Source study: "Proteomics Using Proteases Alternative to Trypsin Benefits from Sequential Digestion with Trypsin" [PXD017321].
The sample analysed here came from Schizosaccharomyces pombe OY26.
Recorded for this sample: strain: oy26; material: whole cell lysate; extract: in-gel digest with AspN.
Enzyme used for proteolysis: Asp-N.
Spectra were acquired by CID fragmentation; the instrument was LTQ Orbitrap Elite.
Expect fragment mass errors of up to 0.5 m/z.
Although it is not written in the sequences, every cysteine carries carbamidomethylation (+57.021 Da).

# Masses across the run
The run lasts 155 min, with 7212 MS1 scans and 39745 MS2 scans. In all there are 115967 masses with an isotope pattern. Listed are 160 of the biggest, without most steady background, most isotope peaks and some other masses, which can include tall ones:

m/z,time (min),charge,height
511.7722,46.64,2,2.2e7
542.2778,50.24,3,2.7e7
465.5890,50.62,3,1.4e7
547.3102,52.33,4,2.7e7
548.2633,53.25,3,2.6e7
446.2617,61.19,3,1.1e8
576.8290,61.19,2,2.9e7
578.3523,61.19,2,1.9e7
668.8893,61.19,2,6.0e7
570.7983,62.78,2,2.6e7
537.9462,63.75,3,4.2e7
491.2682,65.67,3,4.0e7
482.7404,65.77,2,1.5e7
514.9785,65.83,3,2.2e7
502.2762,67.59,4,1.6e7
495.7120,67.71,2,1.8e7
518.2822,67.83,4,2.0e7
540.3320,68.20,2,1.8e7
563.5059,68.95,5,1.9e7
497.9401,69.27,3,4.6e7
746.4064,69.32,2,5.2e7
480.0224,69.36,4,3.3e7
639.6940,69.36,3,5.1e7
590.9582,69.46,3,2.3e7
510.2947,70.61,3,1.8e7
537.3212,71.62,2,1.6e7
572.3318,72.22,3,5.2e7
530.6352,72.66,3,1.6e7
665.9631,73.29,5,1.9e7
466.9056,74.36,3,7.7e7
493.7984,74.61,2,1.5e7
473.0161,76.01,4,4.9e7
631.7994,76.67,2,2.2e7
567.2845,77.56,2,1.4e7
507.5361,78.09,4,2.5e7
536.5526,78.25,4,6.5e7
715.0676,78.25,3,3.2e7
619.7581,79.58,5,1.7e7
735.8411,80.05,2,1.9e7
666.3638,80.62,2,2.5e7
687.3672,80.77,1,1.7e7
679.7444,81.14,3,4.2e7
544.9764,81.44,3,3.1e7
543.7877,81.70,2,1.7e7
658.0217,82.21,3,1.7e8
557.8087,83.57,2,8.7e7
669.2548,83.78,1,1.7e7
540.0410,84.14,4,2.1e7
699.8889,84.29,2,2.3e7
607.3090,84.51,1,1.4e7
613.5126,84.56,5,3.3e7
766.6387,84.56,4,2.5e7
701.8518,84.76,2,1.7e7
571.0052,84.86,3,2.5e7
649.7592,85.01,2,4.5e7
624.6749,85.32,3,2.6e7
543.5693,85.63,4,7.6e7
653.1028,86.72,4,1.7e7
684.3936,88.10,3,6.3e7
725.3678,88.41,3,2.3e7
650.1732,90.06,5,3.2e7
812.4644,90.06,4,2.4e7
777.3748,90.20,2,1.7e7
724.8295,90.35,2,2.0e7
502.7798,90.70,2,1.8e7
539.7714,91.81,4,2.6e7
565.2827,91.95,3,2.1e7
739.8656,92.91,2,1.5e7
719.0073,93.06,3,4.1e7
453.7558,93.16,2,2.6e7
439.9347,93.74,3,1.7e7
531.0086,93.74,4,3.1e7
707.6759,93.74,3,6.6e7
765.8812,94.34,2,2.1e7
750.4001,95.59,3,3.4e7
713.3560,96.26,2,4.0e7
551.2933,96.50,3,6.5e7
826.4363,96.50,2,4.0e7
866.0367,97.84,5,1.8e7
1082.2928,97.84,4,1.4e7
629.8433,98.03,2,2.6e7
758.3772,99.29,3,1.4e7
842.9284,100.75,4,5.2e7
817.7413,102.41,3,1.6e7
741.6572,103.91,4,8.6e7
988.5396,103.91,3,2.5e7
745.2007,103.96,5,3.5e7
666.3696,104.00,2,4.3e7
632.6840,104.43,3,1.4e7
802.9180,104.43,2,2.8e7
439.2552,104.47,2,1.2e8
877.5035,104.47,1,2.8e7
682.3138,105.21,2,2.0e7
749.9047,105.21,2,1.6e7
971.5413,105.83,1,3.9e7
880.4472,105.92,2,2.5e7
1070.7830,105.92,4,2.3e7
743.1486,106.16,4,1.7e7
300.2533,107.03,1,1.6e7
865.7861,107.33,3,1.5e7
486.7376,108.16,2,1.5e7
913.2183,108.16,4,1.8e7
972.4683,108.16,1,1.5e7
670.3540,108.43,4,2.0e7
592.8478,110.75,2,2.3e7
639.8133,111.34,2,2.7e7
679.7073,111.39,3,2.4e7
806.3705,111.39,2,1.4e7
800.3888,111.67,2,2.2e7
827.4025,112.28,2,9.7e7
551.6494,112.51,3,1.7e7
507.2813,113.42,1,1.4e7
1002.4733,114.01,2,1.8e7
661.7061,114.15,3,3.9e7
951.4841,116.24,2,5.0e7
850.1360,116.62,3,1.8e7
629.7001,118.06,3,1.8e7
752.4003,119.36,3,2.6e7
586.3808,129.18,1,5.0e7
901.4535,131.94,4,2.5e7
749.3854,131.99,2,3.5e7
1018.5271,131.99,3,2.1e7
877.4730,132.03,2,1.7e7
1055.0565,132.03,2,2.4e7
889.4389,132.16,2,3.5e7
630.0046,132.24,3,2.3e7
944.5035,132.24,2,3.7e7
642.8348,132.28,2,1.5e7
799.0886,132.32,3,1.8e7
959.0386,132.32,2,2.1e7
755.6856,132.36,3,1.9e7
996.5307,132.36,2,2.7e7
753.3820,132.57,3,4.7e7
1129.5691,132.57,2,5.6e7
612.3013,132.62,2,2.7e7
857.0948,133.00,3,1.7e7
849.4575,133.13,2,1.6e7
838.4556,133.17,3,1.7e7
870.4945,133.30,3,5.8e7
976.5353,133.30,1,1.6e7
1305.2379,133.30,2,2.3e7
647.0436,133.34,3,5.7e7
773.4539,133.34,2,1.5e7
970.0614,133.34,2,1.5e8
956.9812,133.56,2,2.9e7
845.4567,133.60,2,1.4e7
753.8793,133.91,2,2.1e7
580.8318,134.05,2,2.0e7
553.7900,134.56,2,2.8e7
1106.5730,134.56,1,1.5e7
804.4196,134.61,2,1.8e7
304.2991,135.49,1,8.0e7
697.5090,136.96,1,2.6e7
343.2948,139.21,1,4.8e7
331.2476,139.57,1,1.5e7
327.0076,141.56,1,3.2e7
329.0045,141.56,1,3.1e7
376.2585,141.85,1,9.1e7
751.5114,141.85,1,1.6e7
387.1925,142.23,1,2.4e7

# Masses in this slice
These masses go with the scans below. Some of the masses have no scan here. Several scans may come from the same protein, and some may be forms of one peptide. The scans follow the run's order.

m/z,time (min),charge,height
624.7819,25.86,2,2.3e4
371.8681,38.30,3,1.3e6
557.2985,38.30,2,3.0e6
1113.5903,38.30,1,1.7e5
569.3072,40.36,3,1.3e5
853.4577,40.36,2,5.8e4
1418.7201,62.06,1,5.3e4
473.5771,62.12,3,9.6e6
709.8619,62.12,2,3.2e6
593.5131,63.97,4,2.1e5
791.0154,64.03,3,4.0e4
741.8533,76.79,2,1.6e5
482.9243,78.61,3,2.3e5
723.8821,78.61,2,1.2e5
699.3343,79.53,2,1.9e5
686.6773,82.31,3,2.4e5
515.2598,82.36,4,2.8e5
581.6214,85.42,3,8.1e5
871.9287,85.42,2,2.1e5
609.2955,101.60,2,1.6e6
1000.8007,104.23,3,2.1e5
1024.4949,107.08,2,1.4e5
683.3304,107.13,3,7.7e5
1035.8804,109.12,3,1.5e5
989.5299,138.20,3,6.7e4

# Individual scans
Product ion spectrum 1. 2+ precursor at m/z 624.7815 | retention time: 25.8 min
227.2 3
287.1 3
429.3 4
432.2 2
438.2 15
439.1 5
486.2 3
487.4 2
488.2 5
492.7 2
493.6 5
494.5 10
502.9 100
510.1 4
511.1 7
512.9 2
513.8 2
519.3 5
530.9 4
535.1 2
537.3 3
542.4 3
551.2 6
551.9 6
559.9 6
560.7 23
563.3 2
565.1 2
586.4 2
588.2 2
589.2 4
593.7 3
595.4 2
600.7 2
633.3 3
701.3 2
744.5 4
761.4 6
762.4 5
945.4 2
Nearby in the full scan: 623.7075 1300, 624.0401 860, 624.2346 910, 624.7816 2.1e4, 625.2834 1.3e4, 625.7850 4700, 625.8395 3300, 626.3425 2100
Identified fragments: 432.2 (y3); 519.3 (y4); 633.3 (y5); 761.4 (y6); 502.9 (y8²⁺); 560.7 (y9²⁺); 488.2 (b4); 945.4 (b8); 287.1 (y2-NH3); 227.2 (b2-H2O)
Shortlist:
1. (+42.01)-SDSRQNSQRE (99%)

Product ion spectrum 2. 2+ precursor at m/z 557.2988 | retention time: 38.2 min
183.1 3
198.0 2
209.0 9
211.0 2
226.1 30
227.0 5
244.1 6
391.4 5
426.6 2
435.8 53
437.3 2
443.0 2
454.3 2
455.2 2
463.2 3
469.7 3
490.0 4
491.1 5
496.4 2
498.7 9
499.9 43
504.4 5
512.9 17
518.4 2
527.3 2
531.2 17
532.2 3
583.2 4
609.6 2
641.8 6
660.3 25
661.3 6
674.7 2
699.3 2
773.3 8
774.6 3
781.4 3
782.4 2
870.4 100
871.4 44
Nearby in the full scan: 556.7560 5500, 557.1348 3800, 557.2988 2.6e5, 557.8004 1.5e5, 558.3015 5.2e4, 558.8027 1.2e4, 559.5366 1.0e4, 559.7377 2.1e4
Identified fragments: 531.2 (y5); 660.3 (y6); 773.3 (y7); 870.4 (y8); 435.8 (y8²⁺); 499.9 (y9²⁺); 244.1 (b2); 454.3 (b4); 583.2 (b5); 512.9 (b9²⁺); 226.1 (b2-H2O); 532.2 (y5 isotope); 661.3 (y6 isotope); 871.4 (y8 isotope)
Shortlist:
1. DKPIEGREVA (99%)

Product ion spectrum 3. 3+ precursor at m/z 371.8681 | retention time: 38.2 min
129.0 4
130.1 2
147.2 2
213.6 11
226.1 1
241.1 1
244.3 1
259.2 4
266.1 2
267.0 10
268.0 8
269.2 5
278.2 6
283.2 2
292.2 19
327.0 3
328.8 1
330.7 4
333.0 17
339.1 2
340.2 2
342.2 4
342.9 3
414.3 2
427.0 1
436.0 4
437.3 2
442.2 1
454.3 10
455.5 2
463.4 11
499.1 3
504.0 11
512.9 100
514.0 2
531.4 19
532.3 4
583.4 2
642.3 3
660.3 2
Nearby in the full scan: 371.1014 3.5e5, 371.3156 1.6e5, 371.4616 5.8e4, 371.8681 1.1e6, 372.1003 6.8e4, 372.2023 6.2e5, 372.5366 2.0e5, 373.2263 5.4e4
The same neutral mass as scan 2, in a different charge state and at about the same time. Shared peaks include that scan's b4, b9²⁺, y5 and y8²⁺.
Identified fragments: 531.4 (y5); 330.7 (y6²⁺); 436.0 (y8²⁺); 454.3 (b4); 292.2 (b5²⁺); 463.4 (b8²⁺); 512.9 (b9²⁺); 642.3 (y6-H2O); 283.2 (b5-H2O²⁺); 504.0 (b9-H2O²⁺); 455.5 (b4 isotope); 532.3 (y5 isotope)
Shortlist:
1. DKPIEGREVA (99%)

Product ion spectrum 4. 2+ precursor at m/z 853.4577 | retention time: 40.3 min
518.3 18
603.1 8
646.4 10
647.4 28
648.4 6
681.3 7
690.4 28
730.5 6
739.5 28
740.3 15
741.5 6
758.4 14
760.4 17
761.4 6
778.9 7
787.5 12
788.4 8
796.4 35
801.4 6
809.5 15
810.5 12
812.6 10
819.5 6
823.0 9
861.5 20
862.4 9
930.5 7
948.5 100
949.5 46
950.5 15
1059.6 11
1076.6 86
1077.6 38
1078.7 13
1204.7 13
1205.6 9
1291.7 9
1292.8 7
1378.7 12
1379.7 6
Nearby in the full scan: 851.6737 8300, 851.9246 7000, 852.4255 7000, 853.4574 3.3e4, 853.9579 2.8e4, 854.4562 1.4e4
Identified fragments: 518.3 (y4); 647.4 (y5); 760.4 (y6); 861.5 (y7); 948.5 (y8); 1076.6 (y9); 1204.7 (y10); 603.1 (y10²⁺); 1291.7 (y11); 646.4 (y11²⁺); 1378.7 (y12); 690.4 (y12²⁺); 739.5 (y13²⁺); 796.4 (y14²⁺); 758.4 (b7); 1059.6 (b10); 930.5 (y8-H2O); 648.4 (y5 isotope); 761.4 (y6 isotope); 862.4 (y7 isotope); 949.5 (y8 isotope); 1077.6 (y9 isotope); 1205.6 (y10 isotope); 1292.8 (y11 isotope); 1379.7 (y12 isotope)
Shortlist:
1. DIVSSKKSTIEQSQR (99%)

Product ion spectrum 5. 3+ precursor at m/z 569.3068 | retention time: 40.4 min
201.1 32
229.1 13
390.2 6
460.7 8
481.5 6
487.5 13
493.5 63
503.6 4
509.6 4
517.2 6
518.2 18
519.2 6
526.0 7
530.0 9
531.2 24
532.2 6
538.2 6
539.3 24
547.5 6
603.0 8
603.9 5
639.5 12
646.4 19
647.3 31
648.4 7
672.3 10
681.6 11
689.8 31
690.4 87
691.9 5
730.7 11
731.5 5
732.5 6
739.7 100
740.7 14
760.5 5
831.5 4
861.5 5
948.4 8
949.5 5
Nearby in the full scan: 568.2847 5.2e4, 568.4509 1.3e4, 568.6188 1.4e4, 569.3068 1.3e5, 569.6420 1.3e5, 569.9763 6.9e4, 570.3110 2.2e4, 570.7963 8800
The same neutral mass as scan 4, at another charge and at about the same time. Recurring here: that scan's y4, y5, y6, y7, y8, y10²⁺, y11²⁺ and y13²⁺.
Identified fragments: 390.2 (y3); 518.2 (y4); 647.3 (y5); 760.5 (y6); 861.5 (y7); 948.4 (y8); 539.3 (y9²⁺); 603.0 (y10²⁺); 646.4 (y11²⁺); 689.8 (y12²⁺); 739.7 (y13²⁺); 493.5 (y13³⁺); 531.2 (y14³⁺); 229.1 (b2); 201.1 (a2); 519.2 (y4 isotope); 648.4 (y5 isotope); 949.5 (y8 isotope)
Shortlist:
1. DIVSSKKSTIEQSQR (99%)

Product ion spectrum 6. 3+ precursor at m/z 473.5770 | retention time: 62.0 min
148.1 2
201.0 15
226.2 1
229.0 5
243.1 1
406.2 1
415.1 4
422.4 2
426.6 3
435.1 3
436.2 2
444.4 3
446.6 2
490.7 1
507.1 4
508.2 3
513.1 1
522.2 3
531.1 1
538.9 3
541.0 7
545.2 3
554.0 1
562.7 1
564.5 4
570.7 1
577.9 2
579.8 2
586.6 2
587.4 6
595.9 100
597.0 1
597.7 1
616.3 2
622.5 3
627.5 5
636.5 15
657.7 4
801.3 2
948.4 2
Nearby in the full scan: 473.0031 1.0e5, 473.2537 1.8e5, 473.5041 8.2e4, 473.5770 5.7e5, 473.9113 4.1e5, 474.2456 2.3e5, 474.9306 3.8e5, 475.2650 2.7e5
Identified fragments: 426.6 (y7²⁺); 948.4 (y8); 538.9 (y9²⁺); 595.9 (y10²⁺); 229.0 (b2); 579.8 (b10²⁺); 636.5 (b11²⁺); 627.5 (b11-H2O²⁺); 201.0 (a2)
Shortlist:
1. DINKPEDKAFIE (99%)

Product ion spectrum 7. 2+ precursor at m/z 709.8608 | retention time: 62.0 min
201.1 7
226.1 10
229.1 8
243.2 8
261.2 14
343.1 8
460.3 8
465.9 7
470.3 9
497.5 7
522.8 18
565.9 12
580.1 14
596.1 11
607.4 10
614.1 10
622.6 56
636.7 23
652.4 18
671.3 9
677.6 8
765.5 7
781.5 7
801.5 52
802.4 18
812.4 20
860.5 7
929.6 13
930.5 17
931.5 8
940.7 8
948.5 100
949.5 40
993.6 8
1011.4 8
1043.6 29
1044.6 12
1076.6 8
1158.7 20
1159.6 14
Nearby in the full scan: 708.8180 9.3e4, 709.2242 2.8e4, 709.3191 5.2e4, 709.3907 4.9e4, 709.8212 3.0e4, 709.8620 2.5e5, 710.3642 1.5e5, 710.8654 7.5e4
The same neutral mass as scan 6, in a different charge state and at about the same time. Shared peaks include scan 6's b2, b10²⁺, b11²⁺, y8 and y10²⁺.
Identified fragments: 261.2 (y2); 607.4 (y5); 948.5 (y8); 1076.6 (y9); 596.1 (y10²⁺); 652.4 (y11²⁺); 229.1 (b2); 343.1 (b3); 812.4 (b7); 940.7 (b8); 1011.4 (b9); 1158.7 (b10); 580.1 (b10²⁺); 636.7 (b11²⁺); 243.2 (y2-H2O); 930.5 (y8-H2O); 465.9 (y8-H2O²⁺); 993.6 (b9-H2O); 201.1 (a2); 949.5 (y8 isotope); 1159.6 (b10 isotope)
Shortlist:
1. DINKPEDKAFIE (99%)

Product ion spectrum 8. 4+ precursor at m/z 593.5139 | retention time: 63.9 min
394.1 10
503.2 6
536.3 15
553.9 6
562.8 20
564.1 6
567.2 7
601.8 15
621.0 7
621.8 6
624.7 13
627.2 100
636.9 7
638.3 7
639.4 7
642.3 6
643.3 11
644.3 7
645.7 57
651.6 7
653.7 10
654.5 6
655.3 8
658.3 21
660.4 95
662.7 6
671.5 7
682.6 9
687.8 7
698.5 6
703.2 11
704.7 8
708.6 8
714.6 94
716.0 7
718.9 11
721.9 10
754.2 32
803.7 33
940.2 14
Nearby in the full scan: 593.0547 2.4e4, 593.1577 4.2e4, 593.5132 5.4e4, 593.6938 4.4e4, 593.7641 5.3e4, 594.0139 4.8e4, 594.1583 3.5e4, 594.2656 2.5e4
Identified fragments: 653.7 (y10²⁺); 754.2 (y12²⁺); 803.7 (y13²⁺); 536.3 (y13³⁺); 940.2 (y15²⁺); 627.2 (y15³⁺); 660.4 (y16³⁺); 714.6 (y17³⁺); 394.1 (b3)
Shortlist:
1. DDYVSWVAENHAHCQHQKF (90%)

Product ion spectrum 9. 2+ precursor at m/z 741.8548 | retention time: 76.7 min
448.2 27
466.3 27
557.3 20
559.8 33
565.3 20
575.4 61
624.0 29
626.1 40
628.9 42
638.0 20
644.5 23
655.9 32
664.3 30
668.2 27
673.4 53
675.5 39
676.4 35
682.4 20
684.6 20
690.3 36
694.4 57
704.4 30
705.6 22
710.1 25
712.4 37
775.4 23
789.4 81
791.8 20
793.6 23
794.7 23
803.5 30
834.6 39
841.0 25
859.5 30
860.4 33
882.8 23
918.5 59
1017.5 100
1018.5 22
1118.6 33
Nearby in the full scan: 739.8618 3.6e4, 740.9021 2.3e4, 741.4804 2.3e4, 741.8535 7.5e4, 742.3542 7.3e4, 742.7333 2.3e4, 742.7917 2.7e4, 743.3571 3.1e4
Identified fragments: 466.3 (y5); 565.3 (y6); 694.4 (y7); 684.6 (y13²⁺); 690.3 (b6); 789.4 (b7); 918.5 (b8); 1017.5 (b9); 1118.6 (b10); 559.8 (b10²⁺); 682.4 (b13²⁺); 448.2 (y5-H2O); 775.4 (y8-H2O); 1018.5 (b9 isotope)
Shortlist:
1. DVKESMVEVTSSAT (99%)

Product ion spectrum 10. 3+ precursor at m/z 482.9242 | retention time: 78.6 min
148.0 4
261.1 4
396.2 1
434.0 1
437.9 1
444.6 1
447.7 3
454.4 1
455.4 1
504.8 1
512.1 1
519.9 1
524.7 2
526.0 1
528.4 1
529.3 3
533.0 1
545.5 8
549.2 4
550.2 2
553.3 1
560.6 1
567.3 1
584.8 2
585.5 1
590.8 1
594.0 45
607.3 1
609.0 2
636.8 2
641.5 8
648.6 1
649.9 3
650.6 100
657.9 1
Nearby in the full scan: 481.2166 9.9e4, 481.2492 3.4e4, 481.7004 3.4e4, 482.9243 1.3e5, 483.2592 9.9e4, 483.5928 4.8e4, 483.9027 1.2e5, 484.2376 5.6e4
Identified fragments: 148.0 (y1); 261.1 (y2); 447.7 (b8²⁺); 529.3 (b9²⁺); 594.0 (b10²⁺); 650.6 (b11²⁺); 584.8 (b10-H2O²⁺); 641.5 (b11-H2O²⁺)
Shortlist:
1. DKRGNPILYELE (90%)

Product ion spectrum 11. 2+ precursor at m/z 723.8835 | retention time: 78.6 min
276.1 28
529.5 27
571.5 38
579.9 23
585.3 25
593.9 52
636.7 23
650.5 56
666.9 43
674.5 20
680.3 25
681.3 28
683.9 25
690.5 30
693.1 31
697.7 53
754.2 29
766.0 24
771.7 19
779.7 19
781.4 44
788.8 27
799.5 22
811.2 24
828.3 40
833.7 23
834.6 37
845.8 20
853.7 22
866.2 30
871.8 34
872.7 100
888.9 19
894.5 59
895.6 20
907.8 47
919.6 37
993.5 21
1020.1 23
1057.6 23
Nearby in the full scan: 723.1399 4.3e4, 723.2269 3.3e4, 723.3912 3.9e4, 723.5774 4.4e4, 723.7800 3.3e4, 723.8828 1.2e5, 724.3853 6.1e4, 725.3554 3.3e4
Same neutral mass as scan 10, at another charge and at about the same time. The peaks in common include that scan's b9²⁺, b10²⁺ and b11²⁺.
Identified fragments: 666.9 (y11²⁺); 781.4 (b7); 894.5 (b8); 1057.6 (b9); 529.5 (b9²⁺); 593.9 (b10²⁺); 650.5 (b11²⁺); 895.6 (b8 isotope)
Shortlist:
1. DKRGNPILYELE (99%)

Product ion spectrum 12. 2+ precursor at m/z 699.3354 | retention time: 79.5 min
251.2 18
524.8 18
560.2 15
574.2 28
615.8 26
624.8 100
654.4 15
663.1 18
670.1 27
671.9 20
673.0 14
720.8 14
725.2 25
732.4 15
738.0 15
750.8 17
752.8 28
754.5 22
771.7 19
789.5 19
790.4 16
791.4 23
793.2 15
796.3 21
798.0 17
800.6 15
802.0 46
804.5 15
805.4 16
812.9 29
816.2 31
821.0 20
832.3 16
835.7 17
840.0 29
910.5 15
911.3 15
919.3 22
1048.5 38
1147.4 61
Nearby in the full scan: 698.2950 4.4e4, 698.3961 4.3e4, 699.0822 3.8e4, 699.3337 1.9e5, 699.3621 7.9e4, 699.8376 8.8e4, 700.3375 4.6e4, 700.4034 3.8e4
Identified fragments: 251.2 (y2); 919.3 (b8); 1048.5 (b9); 524.8 (b9²⁺); 1147.4 (b10); 624.8 (b11²⁺)
Shortlist:
1. DAIAKQYEEVTM (99%)

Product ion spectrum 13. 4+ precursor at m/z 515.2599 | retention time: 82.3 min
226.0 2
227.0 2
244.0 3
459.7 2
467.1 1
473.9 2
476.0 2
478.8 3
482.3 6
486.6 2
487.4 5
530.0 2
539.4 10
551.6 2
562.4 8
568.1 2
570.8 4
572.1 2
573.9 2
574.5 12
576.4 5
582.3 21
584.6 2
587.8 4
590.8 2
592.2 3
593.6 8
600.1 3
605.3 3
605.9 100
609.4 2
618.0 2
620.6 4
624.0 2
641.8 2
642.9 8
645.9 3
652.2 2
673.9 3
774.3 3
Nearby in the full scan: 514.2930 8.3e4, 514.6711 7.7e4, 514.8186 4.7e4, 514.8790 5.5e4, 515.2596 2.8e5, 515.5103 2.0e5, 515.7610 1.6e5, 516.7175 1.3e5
Identified fragments: 487.4 (y4); 478.8 (y8²⁺); 593.6 (y10²⁺); 539.4 (y13³⁺); 605.9 (y15³⁺); 244.0 (b2); 582.3 (b5-H2O or y14³⁺); 642.9 (b16³⁺ or y16-NH3³⁺)
Shortlist:
1. DQAERLCQTRALEAFHL (95%)

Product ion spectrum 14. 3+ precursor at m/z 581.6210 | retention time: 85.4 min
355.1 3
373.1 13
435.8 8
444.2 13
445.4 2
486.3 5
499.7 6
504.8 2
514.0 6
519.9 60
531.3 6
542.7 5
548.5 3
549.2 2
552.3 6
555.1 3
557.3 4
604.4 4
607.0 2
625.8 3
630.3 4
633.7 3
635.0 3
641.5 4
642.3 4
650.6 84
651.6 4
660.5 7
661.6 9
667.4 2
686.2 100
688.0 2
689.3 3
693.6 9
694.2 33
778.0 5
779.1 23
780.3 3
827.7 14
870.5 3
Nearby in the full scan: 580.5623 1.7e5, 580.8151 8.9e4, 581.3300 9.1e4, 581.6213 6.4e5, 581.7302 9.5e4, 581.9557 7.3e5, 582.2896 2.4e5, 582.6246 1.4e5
Compared with scan 2, this peptide measures about 629.26 Da heavier. Recurring here: scan 2's y5, y8, y8²⁺ and y9²⁺. Shifted by that mass, divided by the ion's charge: that scan's b9²⁺ to 827.7 (b14²⁺ here).
Identified fragments: 531.3 (y5); 870.5 (y8); 435.8 (y8²⁺); 499.7 (y9²⁺); 557.3 (y10²⁺); 650.6 (y11²⁺); 686.2 (y12²⁺); 779.1 (y13²⁺); 519.9 (y13³⁺); 373.1 (b3); 444.2 (b4); 630.3 (b5); 607.0 (b10²⁺); 778.0 (b13²⁺); 827.7 (b14²⁺); 355.1 (b3-H2O)
Shortlist:
1. DAWAWDKPIEGREVA (99%)

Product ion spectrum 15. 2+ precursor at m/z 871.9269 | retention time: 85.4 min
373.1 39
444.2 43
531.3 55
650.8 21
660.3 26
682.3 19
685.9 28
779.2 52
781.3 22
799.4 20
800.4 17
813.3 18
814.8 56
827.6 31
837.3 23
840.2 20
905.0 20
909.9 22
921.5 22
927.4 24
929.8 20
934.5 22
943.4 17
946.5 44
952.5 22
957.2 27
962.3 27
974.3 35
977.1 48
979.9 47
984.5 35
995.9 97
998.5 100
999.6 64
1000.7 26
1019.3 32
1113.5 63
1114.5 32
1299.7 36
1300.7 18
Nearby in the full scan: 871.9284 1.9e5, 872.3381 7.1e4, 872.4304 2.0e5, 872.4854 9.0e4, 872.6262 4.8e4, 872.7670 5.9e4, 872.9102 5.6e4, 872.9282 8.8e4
The same neutral mass as scan 14, at another charge and at about the same time. Recurring here: that scan's b3, b4, b14²⁺, y5, y11²⁺, y12²⁺ and y13²⁺.
Identified fragments: 531.3 (y5); 660.3 (y6); 998.5 (y9); 1113.5 (y10); 1299.7 (y11); 650.8 (y11²⁺); 685.9 (y12²⁺); 779.2 (y13²⁺); 814.8 (y14²⁺); 373.1 (b3); 444.2 (b4); 827.6 (b14²⁺); 952.5 (b8-H2O); 999.6 (y9 isotope); 1114.5 (y10 isotope); 1300.7 (y11 isotope)
Shortlist:
1. DAWAWDKPIEGREVA (99%)

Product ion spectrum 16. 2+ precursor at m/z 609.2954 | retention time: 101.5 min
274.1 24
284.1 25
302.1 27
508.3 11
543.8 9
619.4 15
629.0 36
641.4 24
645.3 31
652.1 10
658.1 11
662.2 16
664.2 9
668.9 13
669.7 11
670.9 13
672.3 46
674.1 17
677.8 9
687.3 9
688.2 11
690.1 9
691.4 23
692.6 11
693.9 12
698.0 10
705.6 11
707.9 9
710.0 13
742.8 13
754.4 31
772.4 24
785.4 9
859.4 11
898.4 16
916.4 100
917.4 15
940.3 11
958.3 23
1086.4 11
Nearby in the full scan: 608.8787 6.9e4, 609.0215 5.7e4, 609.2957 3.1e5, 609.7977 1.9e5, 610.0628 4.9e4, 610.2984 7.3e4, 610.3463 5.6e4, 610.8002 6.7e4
Identified fragments: 508.3 (y4); 772.4 (y6); 859.4 (y7); 916.4 (y8); 302.1 (b2); 958.3 (b8); 1086.4 (b9); 754.4 (y6-H2O); 898.4 (y8-H2O); 284.1 (b2-H2O); 940.3 (b8-H2O); 274.1 (a2); 917.4 (y8 isotope)
Shortlist:
1. DWGSYTFTKL (99%)

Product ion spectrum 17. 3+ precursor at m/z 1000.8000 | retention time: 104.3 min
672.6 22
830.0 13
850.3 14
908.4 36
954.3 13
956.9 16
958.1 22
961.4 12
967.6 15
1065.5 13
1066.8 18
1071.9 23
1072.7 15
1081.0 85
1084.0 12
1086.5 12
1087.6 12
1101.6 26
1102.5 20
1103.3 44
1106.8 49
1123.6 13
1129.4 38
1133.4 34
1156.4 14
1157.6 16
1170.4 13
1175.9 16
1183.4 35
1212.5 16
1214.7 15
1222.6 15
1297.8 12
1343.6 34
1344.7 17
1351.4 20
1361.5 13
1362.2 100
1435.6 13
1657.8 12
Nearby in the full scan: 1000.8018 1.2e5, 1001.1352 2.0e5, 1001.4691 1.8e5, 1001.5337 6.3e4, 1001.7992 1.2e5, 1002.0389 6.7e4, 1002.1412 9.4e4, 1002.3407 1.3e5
Identified fragments: 1343.6 (y12); 672.6 (y12²⁺); 1222.6 (y21²⁺); 1351.4 (y24²⁺); 1657.8 (b15); 1183.4 (b21²⁺); 1361.5 (b25²⁺); 908.4 (b25³⁺); 1435.6 (b26²⁺); 1084.0 (y19-H2O²⁺); 1101.6 (b20²⁺ or y9-NH3); 1344.7 (y12 isotope)
Shortlist:
1. DALGSIMQNKYSEGYPGARYYGGNEFI (90%)

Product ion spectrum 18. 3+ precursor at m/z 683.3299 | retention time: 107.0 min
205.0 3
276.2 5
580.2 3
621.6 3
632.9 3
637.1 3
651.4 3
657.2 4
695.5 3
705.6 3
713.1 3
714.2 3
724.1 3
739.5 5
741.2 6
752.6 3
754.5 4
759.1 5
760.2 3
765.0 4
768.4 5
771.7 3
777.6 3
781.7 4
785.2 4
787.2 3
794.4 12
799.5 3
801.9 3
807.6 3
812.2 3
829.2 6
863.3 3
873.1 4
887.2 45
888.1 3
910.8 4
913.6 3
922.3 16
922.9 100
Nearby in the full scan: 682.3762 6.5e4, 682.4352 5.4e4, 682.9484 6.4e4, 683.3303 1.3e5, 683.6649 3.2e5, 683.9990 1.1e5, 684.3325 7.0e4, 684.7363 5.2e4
Identified fragments: 205.0 (y1); 276.2 (y2); 812.2 (b7); 887.2 (b15²⁺); 922.9 (b16²⁺); 794.4 (b7-H2O or b14²⁺)
Shortlist:
1. DINKPEDKAFIEDAWAW (99%)

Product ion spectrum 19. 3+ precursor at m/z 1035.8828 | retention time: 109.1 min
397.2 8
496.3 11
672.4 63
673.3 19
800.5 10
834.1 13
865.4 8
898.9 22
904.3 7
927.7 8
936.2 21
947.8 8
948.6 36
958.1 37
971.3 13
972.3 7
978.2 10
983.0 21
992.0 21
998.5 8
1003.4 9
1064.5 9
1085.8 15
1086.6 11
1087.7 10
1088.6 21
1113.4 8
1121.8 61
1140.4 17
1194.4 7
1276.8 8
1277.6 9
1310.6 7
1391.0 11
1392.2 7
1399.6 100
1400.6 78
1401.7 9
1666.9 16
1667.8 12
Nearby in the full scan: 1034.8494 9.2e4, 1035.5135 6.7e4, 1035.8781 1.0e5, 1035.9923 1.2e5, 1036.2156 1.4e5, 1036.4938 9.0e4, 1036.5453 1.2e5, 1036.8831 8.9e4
Identified fragments: 865.4 (y8); 1064.5 (y10); 971.3 (b18²⁺); 1085.8 (b20²⁺); 1391.0 (b26²⁺)
Shortlist:
1. DEDAIARKMKLLTIASLATQAPNNTLSYG (60%)
2. HFLPFPTYKSELDDETVLRRVKRMQ (5%)
3. other (35%)
More than one peptide fits the precursor and some of the fragments.

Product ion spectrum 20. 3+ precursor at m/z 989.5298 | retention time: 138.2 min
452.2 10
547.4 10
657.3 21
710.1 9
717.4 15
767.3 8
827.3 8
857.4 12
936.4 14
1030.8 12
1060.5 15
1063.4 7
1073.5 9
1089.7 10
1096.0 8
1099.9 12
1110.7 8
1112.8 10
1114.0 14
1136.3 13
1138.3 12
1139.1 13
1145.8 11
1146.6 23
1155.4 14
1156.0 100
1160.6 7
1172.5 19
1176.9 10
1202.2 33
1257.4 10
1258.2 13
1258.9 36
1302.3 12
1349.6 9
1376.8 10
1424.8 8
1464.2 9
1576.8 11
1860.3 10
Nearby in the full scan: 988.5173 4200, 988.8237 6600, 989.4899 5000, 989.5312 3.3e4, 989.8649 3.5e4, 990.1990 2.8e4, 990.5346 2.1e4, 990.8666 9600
Identified fragments: 452.2 (y5); 1089.7 (y11); 657.3 (b6); 1576.8 (b14); 1202.2 (b22²⁺); 1258.2 (b23²⁺); 1424.8 (b27²⁺); 547.4 (y6-H2O); 717.4 (y8-H2O); 1136.3 (b21-H2O²⁺); 1060.5 (b19²⁺ or b10-H2O)
Shortlist:
1. DDIVTLPPVQQLEQSTLQLLGILSGGMT (60%)
2. other (40%)

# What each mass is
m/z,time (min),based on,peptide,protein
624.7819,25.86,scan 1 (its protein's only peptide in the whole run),(+42.01)-SDSRQNSQRE,SPAC30D11.14c (rests on one peptide)
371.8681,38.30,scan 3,DKPIEGREVA,tef3
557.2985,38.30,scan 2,DKPIEGREVA,tef3
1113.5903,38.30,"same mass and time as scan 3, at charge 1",DKPIEGREVA,tef3
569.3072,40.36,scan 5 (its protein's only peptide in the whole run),DIVSSKKSTIEQSQR,SPBC354.07c (rests on one peptide)
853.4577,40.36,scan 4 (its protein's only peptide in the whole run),DIVSSKKSTIEQSQR,SPBC354.07c (rests on one peptide)
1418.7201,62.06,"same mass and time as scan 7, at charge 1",DINKPEDKAFIE,tef3
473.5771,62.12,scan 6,DINKPEDKAFIE,tef3
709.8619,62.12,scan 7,DINKPEDKAFIE,tef3
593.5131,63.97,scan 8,DDYVSWVAENHAHCQHQKF,eif3m
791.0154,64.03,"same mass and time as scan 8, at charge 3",DDYVSWVAENHAHCQHQKF,eif3m
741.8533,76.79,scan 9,DVKESMVEVTSSAT,SPAC3H8.02
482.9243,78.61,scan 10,DKRGNPILYELE,shm2
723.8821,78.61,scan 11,DKRGNPILYELE,shm2
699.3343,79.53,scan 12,DAIAKQYEEVTM,SPAC3H8.02
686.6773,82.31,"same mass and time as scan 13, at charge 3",DQAERLCQTRALEAFHL,shm2
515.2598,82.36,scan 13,DQAERLCQTRALEAFHL,shm2
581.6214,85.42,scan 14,DAWAWDKPIEGREVA,tef3
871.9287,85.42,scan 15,DAWAWDKPIEGREVA,tef3
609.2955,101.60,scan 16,DWGSYTFTKL,tef3
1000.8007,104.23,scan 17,DALGSIMQNKYSEGYPGARYYGGNEFI,shm2
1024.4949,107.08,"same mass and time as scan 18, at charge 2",DINKPEDKAFIEDAWAW,tef3
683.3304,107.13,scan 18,DINKPEDKAFIEDAWAW,tef3
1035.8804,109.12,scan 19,DEDAIARKMKLLTIASLATQAPNNTLSYG (uncertain),"eif3m, if the peptide is right"
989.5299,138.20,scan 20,DDIVTLPPVQQLEQSTLQLLGILSGGMT (uncertain),"eif3m, if the peptide is right"

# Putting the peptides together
- Scans 2, 3, 6, 7, 14, 15, 16 and 18: 5 peptides of Elongation factor 1-gamma (tef3, P40921). These scans cover residues 367-403 of its 409 residues.
- Scans 9 and 12: 2 peptides of CRAL-TRIO domain-containing protein C3H8.02 (SPAC3H8.02, Q10138). These scans cover residues 357-368 and 431-444 of its 444 residues.
- Scans 10, 11, 13 and 17: 3 peptides of Serine hydroxymethyltransferase, mitochondrial (shm2, Q10104). These scans cover residues 71-114 and 285-296 of its 488 residues.